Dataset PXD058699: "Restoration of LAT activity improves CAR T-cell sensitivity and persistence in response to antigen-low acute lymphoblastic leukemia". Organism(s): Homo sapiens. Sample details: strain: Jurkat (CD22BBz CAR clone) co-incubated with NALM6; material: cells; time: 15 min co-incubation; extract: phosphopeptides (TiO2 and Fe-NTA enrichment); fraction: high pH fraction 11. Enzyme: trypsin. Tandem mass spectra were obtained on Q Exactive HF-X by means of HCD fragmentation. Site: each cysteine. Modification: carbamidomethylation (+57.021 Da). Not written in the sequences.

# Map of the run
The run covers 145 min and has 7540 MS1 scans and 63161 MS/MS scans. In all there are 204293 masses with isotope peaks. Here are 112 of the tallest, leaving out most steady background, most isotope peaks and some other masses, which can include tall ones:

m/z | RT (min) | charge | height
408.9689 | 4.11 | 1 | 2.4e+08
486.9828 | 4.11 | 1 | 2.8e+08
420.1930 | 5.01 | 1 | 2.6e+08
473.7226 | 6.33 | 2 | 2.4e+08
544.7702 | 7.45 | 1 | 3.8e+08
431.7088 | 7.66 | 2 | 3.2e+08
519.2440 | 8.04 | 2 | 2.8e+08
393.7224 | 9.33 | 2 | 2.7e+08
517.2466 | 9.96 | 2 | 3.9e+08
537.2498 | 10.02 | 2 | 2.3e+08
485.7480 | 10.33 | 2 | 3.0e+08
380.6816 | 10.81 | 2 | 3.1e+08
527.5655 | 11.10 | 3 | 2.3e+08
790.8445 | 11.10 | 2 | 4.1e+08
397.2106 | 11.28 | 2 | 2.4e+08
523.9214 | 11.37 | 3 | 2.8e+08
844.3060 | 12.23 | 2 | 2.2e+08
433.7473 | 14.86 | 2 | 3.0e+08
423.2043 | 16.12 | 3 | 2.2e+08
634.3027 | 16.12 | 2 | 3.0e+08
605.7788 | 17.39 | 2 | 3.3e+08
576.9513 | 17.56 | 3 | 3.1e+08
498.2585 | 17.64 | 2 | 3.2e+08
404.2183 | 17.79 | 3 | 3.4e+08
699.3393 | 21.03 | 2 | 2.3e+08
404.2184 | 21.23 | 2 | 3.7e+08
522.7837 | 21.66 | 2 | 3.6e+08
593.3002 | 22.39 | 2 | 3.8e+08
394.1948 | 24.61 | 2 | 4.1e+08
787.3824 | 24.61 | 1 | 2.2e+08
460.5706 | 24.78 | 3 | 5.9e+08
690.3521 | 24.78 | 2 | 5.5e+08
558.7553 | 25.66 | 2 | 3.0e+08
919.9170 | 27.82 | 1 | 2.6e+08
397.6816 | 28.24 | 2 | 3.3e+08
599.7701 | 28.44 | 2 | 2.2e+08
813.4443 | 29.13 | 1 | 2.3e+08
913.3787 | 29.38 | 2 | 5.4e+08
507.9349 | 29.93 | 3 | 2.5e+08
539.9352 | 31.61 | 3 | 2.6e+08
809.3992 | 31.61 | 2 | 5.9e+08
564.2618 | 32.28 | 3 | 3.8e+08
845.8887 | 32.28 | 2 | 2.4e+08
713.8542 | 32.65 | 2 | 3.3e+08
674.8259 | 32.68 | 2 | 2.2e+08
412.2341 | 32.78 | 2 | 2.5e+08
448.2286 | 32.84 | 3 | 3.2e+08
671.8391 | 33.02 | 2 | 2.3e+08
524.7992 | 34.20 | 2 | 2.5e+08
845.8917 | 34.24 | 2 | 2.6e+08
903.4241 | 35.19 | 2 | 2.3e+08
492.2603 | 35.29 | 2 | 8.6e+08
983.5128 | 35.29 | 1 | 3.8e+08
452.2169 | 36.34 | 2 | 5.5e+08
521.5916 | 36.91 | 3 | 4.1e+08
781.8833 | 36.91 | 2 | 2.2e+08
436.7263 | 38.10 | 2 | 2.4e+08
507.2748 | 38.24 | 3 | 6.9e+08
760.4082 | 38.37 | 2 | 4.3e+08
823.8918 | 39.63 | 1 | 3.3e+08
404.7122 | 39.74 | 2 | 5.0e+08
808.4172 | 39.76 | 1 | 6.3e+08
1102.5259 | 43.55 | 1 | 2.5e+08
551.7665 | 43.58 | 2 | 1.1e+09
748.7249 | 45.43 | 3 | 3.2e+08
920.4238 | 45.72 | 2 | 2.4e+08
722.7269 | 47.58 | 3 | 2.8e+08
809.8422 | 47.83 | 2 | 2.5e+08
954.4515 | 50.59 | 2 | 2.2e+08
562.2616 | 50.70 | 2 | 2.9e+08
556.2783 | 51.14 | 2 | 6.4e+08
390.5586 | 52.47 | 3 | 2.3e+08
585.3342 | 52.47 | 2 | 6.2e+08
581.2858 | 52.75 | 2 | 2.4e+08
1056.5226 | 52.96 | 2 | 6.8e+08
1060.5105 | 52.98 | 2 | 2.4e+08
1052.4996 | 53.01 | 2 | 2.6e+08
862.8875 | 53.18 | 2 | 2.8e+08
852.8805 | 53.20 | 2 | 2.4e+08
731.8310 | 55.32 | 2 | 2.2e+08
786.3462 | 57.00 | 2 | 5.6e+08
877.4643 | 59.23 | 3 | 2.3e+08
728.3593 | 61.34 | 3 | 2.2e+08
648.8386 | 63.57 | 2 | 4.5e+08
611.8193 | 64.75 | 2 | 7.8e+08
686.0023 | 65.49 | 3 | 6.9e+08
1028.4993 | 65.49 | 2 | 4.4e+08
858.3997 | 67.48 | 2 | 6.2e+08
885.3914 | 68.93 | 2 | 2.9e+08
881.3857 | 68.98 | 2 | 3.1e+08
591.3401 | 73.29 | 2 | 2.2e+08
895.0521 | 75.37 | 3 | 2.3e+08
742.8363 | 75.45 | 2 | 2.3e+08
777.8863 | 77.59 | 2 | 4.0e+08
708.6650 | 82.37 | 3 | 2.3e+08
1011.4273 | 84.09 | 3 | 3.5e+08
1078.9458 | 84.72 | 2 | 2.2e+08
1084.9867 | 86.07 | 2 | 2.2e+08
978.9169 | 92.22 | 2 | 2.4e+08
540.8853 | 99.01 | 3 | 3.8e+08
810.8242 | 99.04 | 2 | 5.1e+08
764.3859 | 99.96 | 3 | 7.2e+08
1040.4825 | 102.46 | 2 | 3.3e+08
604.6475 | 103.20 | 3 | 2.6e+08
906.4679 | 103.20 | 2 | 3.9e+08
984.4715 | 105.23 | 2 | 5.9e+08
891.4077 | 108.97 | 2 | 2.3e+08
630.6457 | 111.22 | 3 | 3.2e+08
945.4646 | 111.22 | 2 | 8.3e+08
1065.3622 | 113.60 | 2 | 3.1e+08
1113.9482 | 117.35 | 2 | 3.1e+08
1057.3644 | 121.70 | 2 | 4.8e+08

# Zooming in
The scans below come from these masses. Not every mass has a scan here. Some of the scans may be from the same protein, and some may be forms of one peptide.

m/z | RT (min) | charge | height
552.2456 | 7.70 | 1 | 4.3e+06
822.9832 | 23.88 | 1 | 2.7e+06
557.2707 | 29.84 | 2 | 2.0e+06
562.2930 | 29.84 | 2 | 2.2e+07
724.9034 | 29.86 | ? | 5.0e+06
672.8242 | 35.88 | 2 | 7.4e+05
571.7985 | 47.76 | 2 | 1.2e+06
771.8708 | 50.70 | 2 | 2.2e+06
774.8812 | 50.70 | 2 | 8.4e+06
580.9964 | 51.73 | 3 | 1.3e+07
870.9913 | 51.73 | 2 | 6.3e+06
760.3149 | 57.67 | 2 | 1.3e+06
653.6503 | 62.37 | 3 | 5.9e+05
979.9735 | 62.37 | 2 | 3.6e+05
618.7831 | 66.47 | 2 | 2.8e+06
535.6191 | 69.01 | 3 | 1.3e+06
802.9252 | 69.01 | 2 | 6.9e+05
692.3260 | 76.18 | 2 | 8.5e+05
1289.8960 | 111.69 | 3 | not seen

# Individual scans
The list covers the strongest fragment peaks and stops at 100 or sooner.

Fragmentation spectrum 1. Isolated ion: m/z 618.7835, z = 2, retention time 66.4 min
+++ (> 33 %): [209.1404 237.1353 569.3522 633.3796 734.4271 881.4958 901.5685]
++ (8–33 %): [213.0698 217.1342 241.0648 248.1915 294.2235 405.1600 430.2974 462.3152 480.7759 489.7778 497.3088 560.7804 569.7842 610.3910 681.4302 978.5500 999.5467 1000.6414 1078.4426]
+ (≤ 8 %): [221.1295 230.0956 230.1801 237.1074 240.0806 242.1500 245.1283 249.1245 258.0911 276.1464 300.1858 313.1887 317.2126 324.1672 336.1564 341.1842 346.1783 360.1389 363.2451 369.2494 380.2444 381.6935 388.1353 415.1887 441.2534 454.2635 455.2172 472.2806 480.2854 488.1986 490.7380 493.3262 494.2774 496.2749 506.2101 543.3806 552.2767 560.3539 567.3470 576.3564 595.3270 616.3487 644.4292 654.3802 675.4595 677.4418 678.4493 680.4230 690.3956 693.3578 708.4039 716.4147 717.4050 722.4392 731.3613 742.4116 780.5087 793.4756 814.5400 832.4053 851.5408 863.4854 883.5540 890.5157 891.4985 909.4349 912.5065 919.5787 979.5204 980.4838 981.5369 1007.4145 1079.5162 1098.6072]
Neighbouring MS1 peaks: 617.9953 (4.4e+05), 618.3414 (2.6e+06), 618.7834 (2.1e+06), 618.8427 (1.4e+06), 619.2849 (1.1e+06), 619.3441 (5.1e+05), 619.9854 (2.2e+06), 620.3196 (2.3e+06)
Peptide call: CPFTGNVS(+79.97)IR(+6.02) - confident
Annotated peaks:
  230.10 a2
  240.08 b2-H2O
  258.09 b2
  294.22 y2
  346.18 int. PFT
  363.25 y3-H3PO4
  405.16 b3
  441.25 y8-H3PO4++
  462.32 y4-H3PO4
  488.20 b4-H2O
  489.78 y9-H3PO4++
  506.21 b4
  576.36 y5-H3PO4
  633.38 y6-H3PO4
  731.36 y6
  734.43 y7-H3PO4
  832.41 y7
  881.50 y8-H3PO4
  978.55 y9-H3PO4

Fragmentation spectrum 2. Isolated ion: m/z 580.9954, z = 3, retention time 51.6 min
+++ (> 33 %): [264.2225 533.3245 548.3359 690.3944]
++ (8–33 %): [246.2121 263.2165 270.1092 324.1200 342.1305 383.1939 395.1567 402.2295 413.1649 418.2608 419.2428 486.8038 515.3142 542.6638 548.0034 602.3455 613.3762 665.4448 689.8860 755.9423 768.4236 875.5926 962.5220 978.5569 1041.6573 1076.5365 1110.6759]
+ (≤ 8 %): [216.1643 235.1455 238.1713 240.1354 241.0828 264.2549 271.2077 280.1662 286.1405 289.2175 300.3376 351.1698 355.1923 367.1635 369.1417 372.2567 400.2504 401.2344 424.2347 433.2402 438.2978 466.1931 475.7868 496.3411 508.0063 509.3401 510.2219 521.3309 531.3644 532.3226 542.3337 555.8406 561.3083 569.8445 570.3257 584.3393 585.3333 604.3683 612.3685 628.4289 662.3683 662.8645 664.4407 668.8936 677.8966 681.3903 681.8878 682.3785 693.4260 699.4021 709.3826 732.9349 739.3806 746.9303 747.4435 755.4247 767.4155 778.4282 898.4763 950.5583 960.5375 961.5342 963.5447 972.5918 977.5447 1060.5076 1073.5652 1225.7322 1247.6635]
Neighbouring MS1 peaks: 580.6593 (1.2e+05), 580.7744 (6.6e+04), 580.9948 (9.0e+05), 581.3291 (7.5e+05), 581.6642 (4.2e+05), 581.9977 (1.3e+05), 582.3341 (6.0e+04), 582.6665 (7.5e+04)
Peptide call: K(+4.03)GVEPSPS(+79.97)PIK(+4.03)PGDIK(+4.03) - confident
Annotated peaks:
  246.21 y2-H2O
  264.22 y2
  270.11 int. PGD
  271.21 b3-H2O
  286.14 int. GVE
  289.22 b3
  383.19 int. GVEP
  400.25 b4-H2O
  401.23 b4-NH3
  402.23 int. K(+4.03)PGD
  418.26 b4
  419.24 y4-NH3
  433.24 b9-H3PO4++
  438.30 y8++
  515.31 b5
  521.33 y10-H3PO4++
  533.32 y5
  548.34 parent-H3PO4+++
  555.84 b11-H3PO4++
  570.33 y10++
  584.34 b6-H2O
  602.35 b6
  604.37 b12-H3PO4++
  612.37 int. PIK(+4.03)PGD
  613.38 y12-H3PO4++
  662.37 y12++
  662.86 y12++ 13C
  665.44 y6
  677.90 y13-H3PO4++
  681.39 b7-H2O
  682.38 b7-NH3
  690.39 b14-H3PO4++
  699.40 b7
  739.38 b14++
  746.93 b15-H3PO4++
  755.94 y15-H3PO4++
  767.42 y14-H2O++
  768.42 b8-H3PO4
  978.56 b10-H3PO4
  1041.66 y10-H3PO4
  1076.54 b10
  1110.68 b11-H3PO4
  1225.73 y12-H3PO4

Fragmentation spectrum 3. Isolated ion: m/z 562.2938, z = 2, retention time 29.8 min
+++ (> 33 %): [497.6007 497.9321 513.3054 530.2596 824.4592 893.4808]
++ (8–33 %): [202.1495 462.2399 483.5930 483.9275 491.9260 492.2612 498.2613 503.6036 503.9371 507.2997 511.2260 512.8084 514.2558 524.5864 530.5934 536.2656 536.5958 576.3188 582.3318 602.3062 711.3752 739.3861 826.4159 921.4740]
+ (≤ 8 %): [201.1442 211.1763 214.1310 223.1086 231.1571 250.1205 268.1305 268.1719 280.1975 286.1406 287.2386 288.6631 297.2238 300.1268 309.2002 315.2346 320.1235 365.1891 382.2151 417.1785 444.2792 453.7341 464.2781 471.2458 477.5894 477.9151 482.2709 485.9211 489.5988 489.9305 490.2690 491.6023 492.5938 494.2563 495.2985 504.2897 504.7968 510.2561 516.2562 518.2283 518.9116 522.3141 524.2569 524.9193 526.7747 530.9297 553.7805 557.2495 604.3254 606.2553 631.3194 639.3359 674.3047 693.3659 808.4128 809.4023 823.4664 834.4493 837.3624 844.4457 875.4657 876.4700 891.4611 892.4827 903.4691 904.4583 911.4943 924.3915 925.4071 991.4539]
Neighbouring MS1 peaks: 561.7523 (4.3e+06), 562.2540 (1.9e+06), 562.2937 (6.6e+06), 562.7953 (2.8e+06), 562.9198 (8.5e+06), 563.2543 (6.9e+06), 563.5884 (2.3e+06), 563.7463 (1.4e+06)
Peptide call: K(+4.03)S(+79.97)LESINSR(+6.02) - confident
Annotated peaks:
  202.15 b2-H3PO4
  268.17 y2
  300.13 b2
  315.23 b3-H3PO4
  365.19 y3-NH3
  382.22 y3
  444.28 b4-H3PO4
  495.30 y4
  513.31 parent-H3PO4++
  553.78 parent-NH3++
  582.33 y5
  693.37 y6-H2O
  711.38 y6
  824.46 y7
  893.48 y8-H3PO4
  991.45 y8

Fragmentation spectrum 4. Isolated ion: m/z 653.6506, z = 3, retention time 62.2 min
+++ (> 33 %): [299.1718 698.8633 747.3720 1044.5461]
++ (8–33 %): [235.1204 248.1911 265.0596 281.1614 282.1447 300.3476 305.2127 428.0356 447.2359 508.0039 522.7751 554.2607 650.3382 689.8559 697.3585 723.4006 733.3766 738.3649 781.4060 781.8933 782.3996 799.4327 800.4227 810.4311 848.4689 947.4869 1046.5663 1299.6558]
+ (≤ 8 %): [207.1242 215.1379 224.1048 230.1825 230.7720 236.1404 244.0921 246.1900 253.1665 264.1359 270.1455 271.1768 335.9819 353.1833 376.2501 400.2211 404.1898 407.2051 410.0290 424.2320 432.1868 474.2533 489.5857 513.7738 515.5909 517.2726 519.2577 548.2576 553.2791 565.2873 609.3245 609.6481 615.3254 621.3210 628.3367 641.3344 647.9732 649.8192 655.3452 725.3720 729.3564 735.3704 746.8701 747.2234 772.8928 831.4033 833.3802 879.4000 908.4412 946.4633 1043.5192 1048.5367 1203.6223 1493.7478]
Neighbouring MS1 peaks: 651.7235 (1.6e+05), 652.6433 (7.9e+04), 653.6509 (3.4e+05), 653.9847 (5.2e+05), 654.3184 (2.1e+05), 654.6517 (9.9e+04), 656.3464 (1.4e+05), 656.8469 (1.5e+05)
Peptide call: QGLPS(+79.97)PPGTPHSPSYAGPK(+4.03) - confident
Annotated peaks:
  207.12 int. PH-CO
  230.18 y2-H2O
  235.12 int. PH
  248.19 y2
  265.06 int. PS(+79.97)
  271.18 a3
  281.16 b3-H2O
  282.14 b3-NH3
  299.17 b3
  305.21 y3
  353.18 int. PPGT
  376.25 y4
  474.25 y9++
  513.77 y10-H2O++
  522.78 y10++
  554.26 y16+++
  609.32 y6-NH3
  641.33 y13-H2O++
  647.97 parent-NH3+++
  650.34 y13++
  689.86 y14-H2O++
  698.86 y14++
  723.40 y7
  733.38 y15-H3PO4++
  781.89 y16-H3PO4++
  782.40 y16-H3PO4++ 13C
  810.43 y8
  947.49 y9
  1044.55 y10
  1299.66 y13

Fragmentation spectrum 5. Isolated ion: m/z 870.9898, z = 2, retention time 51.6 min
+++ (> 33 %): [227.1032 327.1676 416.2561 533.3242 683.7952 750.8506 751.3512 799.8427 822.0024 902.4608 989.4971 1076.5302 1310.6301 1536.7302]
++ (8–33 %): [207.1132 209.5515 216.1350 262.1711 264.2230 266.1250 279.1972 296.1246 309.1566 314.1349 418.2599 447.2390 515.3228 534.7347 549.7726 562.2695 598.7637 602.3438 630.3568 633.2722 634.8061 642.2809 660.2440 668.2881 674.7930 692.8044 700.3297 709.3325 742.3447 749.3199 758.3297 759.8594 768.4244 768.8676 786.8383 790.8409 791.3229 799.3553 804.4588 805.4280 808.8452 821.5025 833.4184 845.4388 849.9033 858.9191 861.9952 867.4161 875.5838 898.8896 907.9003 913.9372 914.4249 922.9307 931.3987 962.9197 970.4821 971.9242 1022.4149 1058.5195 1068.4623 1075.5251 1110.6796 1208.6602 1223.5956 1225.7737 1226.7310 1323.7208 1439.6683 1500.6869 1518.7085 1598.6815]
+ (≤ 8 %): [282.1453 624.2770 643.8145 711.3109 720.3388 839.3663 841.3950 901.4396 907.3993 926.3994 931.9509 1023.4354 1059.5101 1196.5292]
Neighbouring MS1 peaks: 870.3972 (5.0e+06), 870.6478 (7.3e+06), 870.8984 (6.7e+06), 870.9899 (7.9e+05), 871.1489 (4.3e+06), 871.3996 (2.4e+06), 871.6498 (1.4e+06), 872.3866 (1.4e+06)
Same neutral mass and time as scan 2, whose b4, b5, b6, b10, y2 and y5 are here too. So it is probably the same peptide, although on its own this scan gives no match.
Peptide call: unknown

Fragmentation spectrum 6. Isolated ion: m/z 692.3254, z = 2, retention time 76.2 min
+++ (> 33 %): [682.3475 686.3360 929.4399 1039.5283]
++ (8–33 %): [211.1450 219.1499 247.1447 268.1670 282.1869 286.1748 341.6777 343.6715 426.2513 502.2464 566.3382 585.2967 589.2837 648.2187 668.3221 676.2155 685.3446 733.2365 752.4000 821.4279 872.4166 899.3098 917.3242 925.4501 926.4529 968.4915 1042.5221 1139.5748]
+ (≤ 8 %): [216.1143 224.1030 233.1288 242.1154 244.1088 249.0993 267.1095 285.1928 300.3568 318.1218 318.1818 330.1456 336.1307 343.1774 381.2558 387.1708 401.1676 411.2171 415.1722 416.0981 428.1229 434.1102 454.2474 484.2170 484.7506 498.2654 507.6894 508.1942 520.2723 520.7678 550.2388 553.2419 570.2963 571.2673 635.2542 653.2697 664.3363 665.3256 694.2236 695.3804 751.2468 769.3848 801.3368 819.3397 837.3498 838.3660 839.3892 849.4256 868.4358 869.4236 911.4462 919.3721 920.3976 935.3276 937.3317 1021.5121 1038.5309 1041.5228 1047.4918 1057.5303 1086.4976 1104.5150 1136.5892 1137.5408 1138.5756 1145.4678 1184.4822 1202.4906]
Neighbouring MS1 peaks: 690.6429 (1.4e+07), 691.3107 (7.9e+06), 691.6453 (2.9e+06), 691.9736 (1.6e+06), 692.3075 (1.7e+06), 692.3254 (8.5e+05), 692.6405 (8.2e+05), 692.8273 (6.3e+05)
Peptide call: FVAFS(+79.97)GEGQSLR(+6.02) - confident
Annotated peaks:
  219.15 a2
  247.14 b2
  318.18 b3
  381.26 y3
  411.22 y8-H3PO4++
  484.75 y9-H3PO4++
  520.27 y10-H3PO4++
  566.34 y5
  695.38 y6
  752.40 y7
  821.43 y8-H3PO4
  968.49 y9-H3PO4
  1039.53 y10-H3PO4

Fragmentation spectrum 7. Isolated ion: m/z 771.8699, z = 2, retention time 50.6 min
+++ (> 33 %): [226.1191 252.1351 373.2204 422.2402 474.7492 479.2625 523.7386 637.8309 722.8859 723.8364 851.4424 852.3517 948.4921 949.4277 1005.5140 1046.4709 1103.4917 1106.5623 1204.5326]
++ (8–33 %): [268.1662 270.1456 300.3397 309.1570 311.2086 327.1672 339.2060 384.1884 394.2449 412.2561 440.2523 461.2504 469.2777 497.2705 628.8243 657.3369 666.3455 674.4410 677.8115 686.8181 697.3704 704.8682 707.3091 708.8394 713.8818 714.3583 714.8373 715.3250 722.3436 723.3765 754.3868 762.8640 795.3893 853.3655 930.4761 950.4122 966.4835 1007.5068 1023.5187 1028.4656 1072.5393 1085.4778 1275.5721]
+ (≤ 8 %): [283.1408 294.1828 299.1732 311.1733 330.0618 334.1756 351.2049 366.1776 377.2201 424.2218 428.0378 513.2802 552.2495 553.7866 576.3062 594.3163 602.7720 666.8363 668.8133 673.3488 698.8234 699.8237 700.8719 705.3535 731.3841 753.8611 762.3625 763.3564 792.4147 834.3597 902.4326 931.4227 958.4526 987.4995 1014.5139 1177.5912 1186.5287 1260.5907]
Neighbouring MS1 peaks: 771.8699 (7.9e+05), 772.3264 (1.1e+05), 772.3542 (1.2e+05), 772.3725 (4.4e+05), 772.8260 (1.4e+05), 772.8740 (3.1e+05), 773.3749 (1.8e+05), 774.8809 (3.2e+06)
Peptide call: LGPATGPPGPSAS(+79.97)PTR - fairly confident; or LGPATGPPGPS(+79.97)ASPTR - doubtful
The doubt is over which residue is modified.
Annotated peaks for the first candidate:
  226.12 int. GPA
  252.14 int. GPP
  268.17 b3
  270.15 int. PAT
  309.16 int. GPPG
  311.21 a4
  327.17 int. GPAT
  339.21 b4
  373.22 y3
  412.26 a5
  422.24 b5-H2O
  424.22 int. PATGP
  440.25 b5
  469.28 a6
  474.75 y10-H3PO4++
  479.26 b6-H2O
  497.27 b6
  513.28 y5-H3PO4
  523.74 y10++
  552.25 y11++
  553.79 y12-H3PO4++
  602.77 y12++
  637.83 y14-H3PO4++
  666.35 y15-H3PO4++
  677.81 y14-H2O++
  686.82 y14++
  697.37 y7-H3PO4
  715.33 y15++
  722.89 parent-H3PO4++
  754.39 y8-H3PO4
  762.86 parent-H2O++
  763.36 parent-NH3++
  834.36 y8-H2O
  851.44 y9-H3PO4
  852.35 y8
  948.49 y10-H3PO4
  949.43 y9
  1005.51 y11-H3PO4
  1028.47 y10-H2O
  1046.47 y10
  1072.54 b13-H3PO4
  1085.48 y11-H2O
  1103.49 y11
  1106.56 y12-H3PO4
  1177.59 y13-H3PO4
  1186.53 y12-H2O
  1204.53 y12
  1275.57 y13

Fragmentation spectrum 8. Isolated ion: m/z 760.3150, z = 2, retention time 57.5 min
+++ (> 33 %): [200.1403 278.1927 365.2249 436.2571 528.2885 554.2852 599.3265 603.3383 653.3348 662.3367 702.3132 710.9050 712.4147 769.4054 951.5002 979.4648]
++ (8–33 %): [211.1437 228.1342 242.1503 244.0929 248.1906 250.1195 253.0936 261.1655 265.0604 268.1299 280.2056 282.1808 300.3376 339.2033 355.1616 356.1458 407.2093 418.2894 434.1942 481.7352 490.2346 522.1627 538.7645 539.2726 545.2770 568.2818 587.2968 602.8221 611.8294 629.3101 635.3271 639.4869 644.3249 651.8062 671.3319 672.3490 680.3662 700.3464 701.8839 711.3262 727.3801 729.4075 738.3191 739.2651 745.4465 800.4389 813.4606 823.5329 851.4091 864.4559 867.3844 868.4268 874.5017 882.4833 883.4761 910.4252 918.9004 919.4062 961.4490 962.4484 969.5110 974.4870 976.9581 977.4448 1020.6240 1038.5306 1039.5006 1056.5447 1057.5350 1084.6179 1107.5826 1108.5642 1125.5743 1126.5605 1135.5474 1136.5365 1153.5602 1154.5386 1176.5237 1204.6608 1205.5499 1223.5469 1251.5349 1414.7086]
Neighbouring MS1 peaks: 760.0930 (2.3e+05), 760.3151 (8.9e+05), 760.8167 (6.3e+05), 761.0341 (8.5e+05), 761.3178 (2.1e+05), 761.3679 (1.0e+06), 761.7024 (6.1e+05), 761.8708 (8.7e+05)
Peptide call: T(+79.97)PSSSS(+79.97)TLAYSPR(+6.02) - tentative; or TPS(+79.97)SSS(+79.97)TLAYSPR(+6.02) - doubtful; or T(+79.97)PSSS(+79.97)STLAYSPR(+6.02) - doubtful; or TPS(+79.97)SS(+79.97)STLAYSPR(+6.02) - doubtful
The doubt is over which residue is modified.
Annotated peaks for the first candidate:
  261.17 y2-NH3
  268.13 b3-H3PO4
  278.19 y2
  355.16 b4-H3PO4
  365.22 y3
  522.16 b5-H2O
  528.29 y4
  599.33 y5
  711.33 parent-H3PO4++
  712.41 y6
  813.46 y7
  882.48 y8-H3PO4
  962.45 y8-H2O
  969.51 y9-H3PO4
  1056.54 y10-H3PO4
  1223.55 y11-H2O

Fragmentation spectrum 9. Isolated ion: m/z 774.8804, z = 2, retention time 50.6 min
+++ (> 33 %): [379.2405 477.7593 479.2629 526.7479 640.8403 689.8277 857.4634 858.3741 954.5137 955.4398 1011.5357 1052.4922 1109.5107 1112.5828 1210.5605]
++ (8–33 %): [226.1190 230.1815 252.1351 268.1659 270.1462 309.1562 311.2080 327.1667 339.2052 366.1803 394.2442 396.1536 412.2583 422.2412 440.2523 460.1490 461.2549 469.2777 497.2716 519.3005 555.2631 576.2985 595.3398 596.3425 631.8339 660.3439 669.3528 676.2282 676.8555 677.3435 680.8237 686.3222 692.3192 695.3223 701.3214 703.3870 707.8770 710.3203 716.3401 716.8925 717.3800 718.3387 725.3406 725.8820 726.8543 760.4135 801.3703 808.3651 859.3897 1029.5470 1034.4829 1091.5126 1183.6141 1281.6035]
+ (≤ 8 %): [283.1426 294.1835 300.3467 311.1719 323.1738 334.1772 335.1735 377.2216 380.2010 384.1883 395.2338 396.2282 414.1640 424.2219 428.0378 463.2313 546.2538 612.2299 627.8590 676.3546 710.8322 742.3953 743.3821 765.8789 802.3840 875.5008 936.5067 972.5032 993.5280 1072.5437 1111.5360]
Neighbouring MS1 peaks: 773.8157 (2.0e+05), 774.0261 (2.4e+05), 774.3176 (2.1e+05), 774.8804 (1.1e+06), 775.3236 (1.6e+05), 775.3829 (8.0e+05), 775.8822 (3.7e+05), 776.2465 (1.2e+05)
Relative to scan 7, this peptide measures about 6.02 Da heavier. The peaks in common include that scan's b3, b4, b5 and b6. Shifted by that mass, divided by the ion's charge: that scan's y3 to 379.24, y8 to 858.37, y9 to 955.44, y10 to 1052.49, y10++ to 526.75.
Peptide call: LGPATGPPGPSAS(+79.97)PTR(+6.02) - fairly confident
Annotated peaks:
  226.12 int. GPA
  252.14 int. GPP
  268.17 b3
  270.15 int. PAT
  309.16 int. GPPG
  311.21 a4
  327.17 int. GPAT
  339.21 b4
  379.24 y3
  412.26 a5
  422.24 b5-H2O
  424.22 int. PATGP
  440.25 b5
  469.28 a6
  477.76 y10-H3PO4++
  479.26 b6-H2O
  497.27 b6
  519.30 y5-H3PO4
  526.75 y10++
  546.25 y11-H2O++
  555.26 y11++
  640.84 y14-H3PO4++
  669.35 y15-H3PO4++
  680.82 y14-H2O++
  689.83 y14++
  703.39 y7-H3PO4
  718.34 y15++
  760.41 y8-H3PO4
  765.88 parent-H2O++
  801.37 y7
  857.46 y9-H3PO4
  858.37 y8
  954.51 y10-H3PO4
  955.44 y9
  1011.54 y11-H3PO4
  1034.48 y10-H2O
  1052.49 y10
  1072.54 b13-H3PO4
  1091.51 y11-H2O
  1109.51 y11
  1112.58 y12-H3PO4
  1183.61 y13-H3PO4
  1210.56 y12
  1281.60 y13

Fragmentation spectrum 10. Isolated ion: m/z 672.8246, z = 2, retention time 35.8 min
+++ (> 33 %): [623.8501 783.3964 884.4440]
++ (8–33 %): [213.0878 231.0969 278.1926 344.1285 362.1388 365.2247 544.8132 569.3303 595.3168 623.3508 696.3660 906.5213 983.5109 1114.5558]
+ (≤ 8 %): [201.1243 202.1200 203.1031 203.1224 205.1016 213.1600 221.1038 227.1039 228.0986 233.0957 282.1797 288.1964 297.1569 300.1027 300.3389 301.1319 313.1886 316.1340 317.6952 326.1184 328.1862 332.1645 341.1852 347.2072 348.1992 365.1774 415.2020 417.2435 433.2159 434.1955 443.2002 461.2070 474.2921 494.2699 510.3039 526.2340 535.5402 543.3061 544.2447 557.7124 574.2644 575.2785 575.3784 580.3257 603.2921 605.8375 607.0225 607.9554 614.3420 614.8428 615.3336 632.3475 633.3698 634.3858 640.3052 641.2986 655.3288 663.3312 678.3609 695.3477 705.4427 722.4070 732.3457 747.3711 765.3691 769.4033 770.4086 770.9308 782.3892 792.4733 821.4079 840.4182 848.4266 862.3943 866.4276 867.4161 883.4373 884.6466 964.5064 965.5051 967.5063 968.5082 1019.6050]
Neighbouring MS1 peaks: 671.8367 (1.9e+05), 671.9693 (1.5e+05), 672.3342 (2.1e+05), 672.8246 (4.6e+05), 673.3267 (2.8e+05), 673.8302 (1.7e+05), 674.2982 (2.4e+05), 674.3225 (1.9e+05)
Peptide call: ETMVTSTTEPSR(+6.02) - confident
Annotated peaks:
  201.12 int. VT
  203.10 a2
  205.10 int. TM-CO
  213.09 b2-H2O
  227.10 int. EP
  231.10 b2
  233.10 int. TM
  332.16 int. TMV
  344.13 b3-H2O
  348.20 y3-NH3
  362.14 b3
  365.22 y3
  433.22 a4
  443.20 b4-H2O
  461.21 b4
  494.27 y4
  544.24 b5-H2O
  595.32 y5
  678.36 y6-H2O
  696.37 y6
  783.40 y7
  866.43 y8-H2O
  867.42 y8-NH3
  884.44 y8
  965.51 y9-H2O
  983.51 y9
  1114.56 y10

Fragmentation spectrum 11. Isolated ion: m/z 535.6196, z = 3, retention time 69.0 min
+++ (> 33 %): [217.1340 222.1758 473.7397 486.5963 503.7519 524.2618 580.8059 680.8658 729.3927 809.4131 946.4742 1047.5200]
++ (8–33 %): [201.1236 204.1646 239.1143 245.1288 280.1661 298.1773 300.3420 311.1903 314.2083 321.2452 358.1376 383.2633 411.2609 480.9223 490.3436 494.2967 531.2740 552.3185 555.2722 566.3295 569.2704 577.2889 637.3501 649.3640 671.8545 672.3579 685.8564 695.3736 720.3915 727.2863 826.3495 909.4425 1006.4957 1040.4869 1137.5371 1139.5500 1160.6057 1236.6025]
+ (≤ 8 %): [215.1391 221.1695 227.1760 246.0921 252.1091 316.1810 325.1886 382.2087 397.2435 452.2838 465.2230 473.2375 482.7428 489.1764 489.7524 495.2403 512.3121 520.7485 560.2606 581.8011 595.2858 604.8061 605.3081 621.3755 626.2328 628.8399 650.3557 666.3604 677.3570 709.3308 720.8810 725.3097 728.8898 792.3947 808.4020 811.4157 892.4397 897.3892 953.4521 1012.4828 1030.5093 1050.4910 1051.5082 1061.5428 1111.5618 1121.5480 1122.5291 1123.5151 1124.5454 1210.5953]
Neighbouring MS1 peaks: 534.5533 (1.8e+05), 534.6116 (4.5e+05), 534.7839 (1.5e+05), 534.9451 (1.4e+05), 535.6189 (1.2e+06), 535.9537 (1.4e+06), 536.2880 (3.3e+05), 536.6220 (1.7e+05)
Peptide call: FPSLLTHNENMVAK(+4.03) - confident
Annotated peaks:
  201.12 int. SL
  204.16 y2-H2O
  215.14 int. LT
  217.13 a2
  222.18 y2
  227.18 int. LL
  239.11 int. TH
  245.13 b2
  246.09 int. NM
  252.11 int. HN
  280.17 int. PSL-H2O
  298.18 int. PSL
  314.21 int. SLL
  321.25 y3
  358.14 int. NEN
  411.26 int. PSLL
  452.28 y4
  465.22 y8-NH3++
  473.74 y8++
  486.60 y13+++
  489.18 int. NENM
  512.31 int. PSLLT
  524.26 y9++
  566.33 y5
  577.29 b10++
  580.81 y10++
  628.84 y11-NH3++
  637.35 y11++
  649.36 int. PSLLTH
  671.85 y12-H2O++
  672.36 y12-NH3++
  677.36 y6-H2O
  680.87 y12++
  695.37 y6
  720.39 y13-H2O++
  720.88 y13-NH3++
  729.39 y13++
  792.39 y7-NH3
  809.41 y7
  946.47 y8
  1047.52 y9
  1160.61 y10

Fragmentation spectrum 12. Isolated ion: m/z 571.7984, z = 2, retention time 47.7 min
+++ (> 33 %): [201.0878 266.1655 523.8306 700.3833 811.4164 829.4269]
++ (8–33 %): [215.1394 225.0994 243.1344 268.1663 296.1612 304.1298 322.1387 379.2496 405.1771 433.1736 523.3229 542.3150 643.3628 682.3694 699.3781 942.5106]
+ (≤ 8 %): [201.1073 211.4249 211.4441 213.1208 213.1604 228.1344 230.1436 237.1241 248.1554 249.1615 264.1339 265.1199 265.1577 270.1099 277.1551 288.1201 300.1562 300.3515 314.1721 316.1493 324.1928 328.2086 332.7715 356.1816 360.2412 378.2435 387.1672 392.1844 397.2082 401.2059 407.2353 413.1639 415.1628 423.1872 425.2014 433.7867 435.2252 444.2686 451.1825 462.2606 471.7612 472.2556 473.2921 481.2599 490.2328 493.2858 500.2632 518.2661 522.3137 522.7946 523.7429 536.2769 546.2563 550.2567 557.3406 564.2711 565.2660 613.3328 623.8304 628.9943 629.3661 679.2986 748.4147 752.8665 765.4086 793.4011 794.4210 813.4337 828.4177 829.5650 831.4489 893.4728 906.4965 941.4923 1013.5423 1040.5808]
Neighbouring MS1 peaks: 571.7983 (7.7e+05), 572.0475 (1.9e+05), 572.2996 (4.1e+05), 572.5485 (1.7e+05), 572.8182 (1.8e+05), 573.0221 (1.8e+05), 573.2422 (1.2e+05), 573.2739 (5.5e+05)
Peptide call: EAIEGTYIDK(+4.03) - confident
Annotated peaks:
  201.09 b2
  215.14 int. IE-CO
  237.12 int. TY-CO
  243.13 int. IE
  248.16 y2-H2O
  249.16 int. YI-CO
  265.12 int. TY
  266.17 y2
  270.11 int. EGT-H2O
  277.16 int. YI
  288.12 int. EGT
  296.16 b3-H2O
  300.16 int. IEG
  304.13 int. GTY-H2O
  314.17 b3
  322.14 int. GTY
  379.25 y3
  392.18 int. YID
  401.21 int. IEGT
  425.20 b4-H2O
  435.23 int. GTYI
  451.18 int. EGTY
  471.76 y8++
  542.32 y4
  643.36 y5
  682.37 y6-H2O
  700.38 y6
  811.42 y7-H2O
  829.43 y7
  942.51 y8
  1013.54 y9

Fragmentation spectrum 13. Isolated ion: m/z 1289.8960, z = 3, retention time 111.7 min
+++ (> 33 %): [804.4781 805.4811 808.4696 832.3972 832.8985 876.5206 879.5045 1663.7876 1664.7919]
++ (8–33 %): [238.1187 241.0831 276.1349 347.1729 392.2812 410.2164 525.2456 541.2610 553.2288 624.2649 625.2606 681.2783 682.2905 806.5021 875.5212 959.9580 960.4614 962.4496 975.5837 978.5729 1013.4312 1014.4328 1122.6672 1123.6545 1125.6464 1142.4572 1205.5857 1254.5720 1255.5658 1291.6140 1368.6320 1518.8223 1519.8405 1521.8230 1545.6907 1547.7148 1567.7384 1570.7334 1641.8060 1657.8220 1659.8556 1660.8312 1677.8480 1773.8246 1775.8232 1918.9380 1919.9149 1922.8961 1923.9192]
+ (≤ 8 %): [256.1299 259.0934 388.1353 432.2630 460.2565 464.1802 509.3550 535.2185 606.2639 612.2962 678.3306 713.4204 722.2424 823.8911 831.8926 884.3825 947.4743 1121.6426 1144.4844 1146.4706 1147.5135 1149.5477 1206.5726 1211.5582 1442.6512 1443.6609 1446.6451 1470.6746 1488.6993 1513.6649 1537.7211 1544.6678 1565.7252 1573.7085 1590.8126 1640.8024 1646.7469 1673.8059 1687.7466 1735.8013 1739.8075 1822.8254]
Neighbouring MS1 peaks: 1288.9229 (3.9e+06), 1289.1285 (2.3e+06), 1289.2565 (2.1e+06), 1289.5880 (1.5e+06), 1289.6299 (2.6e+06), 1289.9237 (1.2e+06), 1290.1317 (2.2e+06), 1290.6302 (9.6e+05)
Peptide call: no peptide assigned

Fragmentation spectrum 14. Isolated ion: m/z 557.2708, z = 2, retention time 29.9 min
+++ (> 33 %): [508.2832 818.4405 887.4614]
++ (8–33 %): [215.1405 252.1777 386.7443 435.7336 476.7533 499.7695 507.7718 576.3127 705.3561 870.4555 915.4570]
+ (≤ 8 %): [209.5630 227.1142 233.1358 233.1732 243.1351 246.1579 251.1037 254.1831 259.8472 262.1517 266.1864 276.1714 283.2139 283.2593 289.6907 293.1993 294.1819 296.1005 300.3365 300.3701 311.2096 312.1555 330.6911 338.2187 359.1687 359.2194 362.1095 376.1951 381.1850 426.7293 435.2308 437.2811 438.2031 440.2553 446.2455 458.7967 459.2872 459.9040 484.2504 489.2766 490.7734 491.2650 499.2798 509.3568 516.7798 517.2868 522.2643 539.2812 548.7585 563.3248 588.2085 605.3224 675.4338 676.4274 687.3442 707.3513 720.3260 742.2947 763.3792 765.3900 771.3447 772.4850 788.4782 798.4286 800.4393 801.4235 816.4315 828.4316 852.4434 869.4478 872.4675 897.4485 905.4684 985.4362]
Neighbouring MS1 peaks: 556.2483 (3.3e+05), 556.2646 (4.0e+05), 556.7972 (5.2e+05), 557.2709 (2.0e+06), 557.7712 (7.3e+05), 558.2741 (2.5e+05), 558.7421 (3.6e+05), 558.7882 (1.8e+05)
Peptide call: KS(+79.97)LESINSR - confident
Annotated peaks:
  215.14 int. LE-CO
  243.14 int. LE
  262.15 y2
  296.10 b2
  311.21 b3-H3PO4
  359.17 y3-NH3
  376.20 y3
  440.26 b4-H3PO4
  489.28 y4
  508.28 parent-H3PO4++
  548.76 parent-NH3++
  576.31 y5
  687.34 y6-H2O
  705.36 y6
  720.33 b6-H2O
  818.44 y7
  887.46 y8-H3PO4
  985.44 y8

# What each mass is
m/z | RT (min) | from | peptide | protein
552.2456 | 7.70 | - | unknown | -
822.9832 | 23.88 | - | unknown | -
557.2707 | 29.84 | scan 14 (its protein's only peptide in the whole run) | KS(+79.97)LESINSR | RPL30 (rests on one peptide)
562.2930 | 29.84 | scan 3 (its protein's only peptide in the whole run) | K(+4.03)S(+79.97)LESINSR(+6.02) | RPL30 (rests on one peptide)
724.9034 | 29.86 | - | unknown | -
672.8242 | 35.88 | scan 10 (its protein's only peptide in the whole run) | ETMVTSTTEPSR(+6.02) | PRKCSH (rests on one peptide)
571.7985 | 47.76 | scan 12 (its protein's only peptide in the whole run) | EAIEGTYIDK(+4.03) | RPS11 (rests on one peptide)
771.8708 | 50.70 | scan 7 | LGPATGPPGPSAS(+79.97)PTR (site uncertain) | ZDHHC8
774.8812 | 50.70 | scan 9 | LGPATGPPGPSAS(+79.97)PTR(+6.02) | ZDHHC8
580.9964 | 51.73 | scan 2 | K(+4.03)GVEPSPS(+79.97)PIK(+4.03)PGDIK(+4.03) | UFD1
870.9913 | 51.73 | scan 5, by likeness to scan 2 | K(+4.03)GVEPSPS(+79.97)PIK(+4.03)PGDIK(+4.03) | UFD1
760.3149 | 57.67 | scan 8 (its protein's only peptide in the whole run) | T(+79.97)PSSSS(+79.97)TLAYSPR(+6.02) (site uncertain) | TRAF7 (rests on one peptide)
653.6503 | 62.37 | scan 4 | QGLPS(+79.97)PPGTPHSPSYAGPK(+4.03) | ZDHHC8
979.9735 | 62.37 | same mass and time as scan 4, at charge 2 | QGLPS(+79.97)PPGTPHSPSYAGPK(+4.03) | ZDHHC8
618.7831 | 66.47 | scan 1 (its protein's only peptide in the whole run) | CPFTGNVS(+79.97)IR(+6.02) | RPS11 (rests on one peptide)
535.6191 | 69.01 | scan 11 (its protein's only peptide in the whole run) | FPSLLTHNENMVAK(+4.03) | RPL10A (rests on one peptide)
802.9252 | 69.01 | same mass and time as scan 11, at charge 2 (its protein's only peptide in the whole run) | FPSLLTHNENMVAK(+4.03) | RPL10A (rests on one peptide)
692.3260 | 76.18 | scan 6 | FVAFS(+79.97)GEGQSLR(+6.02) | UFD1
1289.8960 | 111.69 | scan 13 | unknown | -

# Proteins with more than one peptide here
- Scans 1 and 12: 2 peptides of Small ribosomal subunit protein uS17 (RPS11, P62280). These scans cover residues 49-58 and 60-69 of its 158 residues.
- Scans 2 and 6: 2 peptides of Ubiquitin recognition factor in ER-associated degradation protein 1 (UFD1, Q92890). These scans cover residues 240-255 and 290-301 of its 307 residues.
- Scans 4, 7 and 9: 2 peptides of Palmitoyltransferase ZDHHC8 (ZDHHC8, Q9ULC8). These scans cover residues 671-689 and 731-746 of its 765 residues.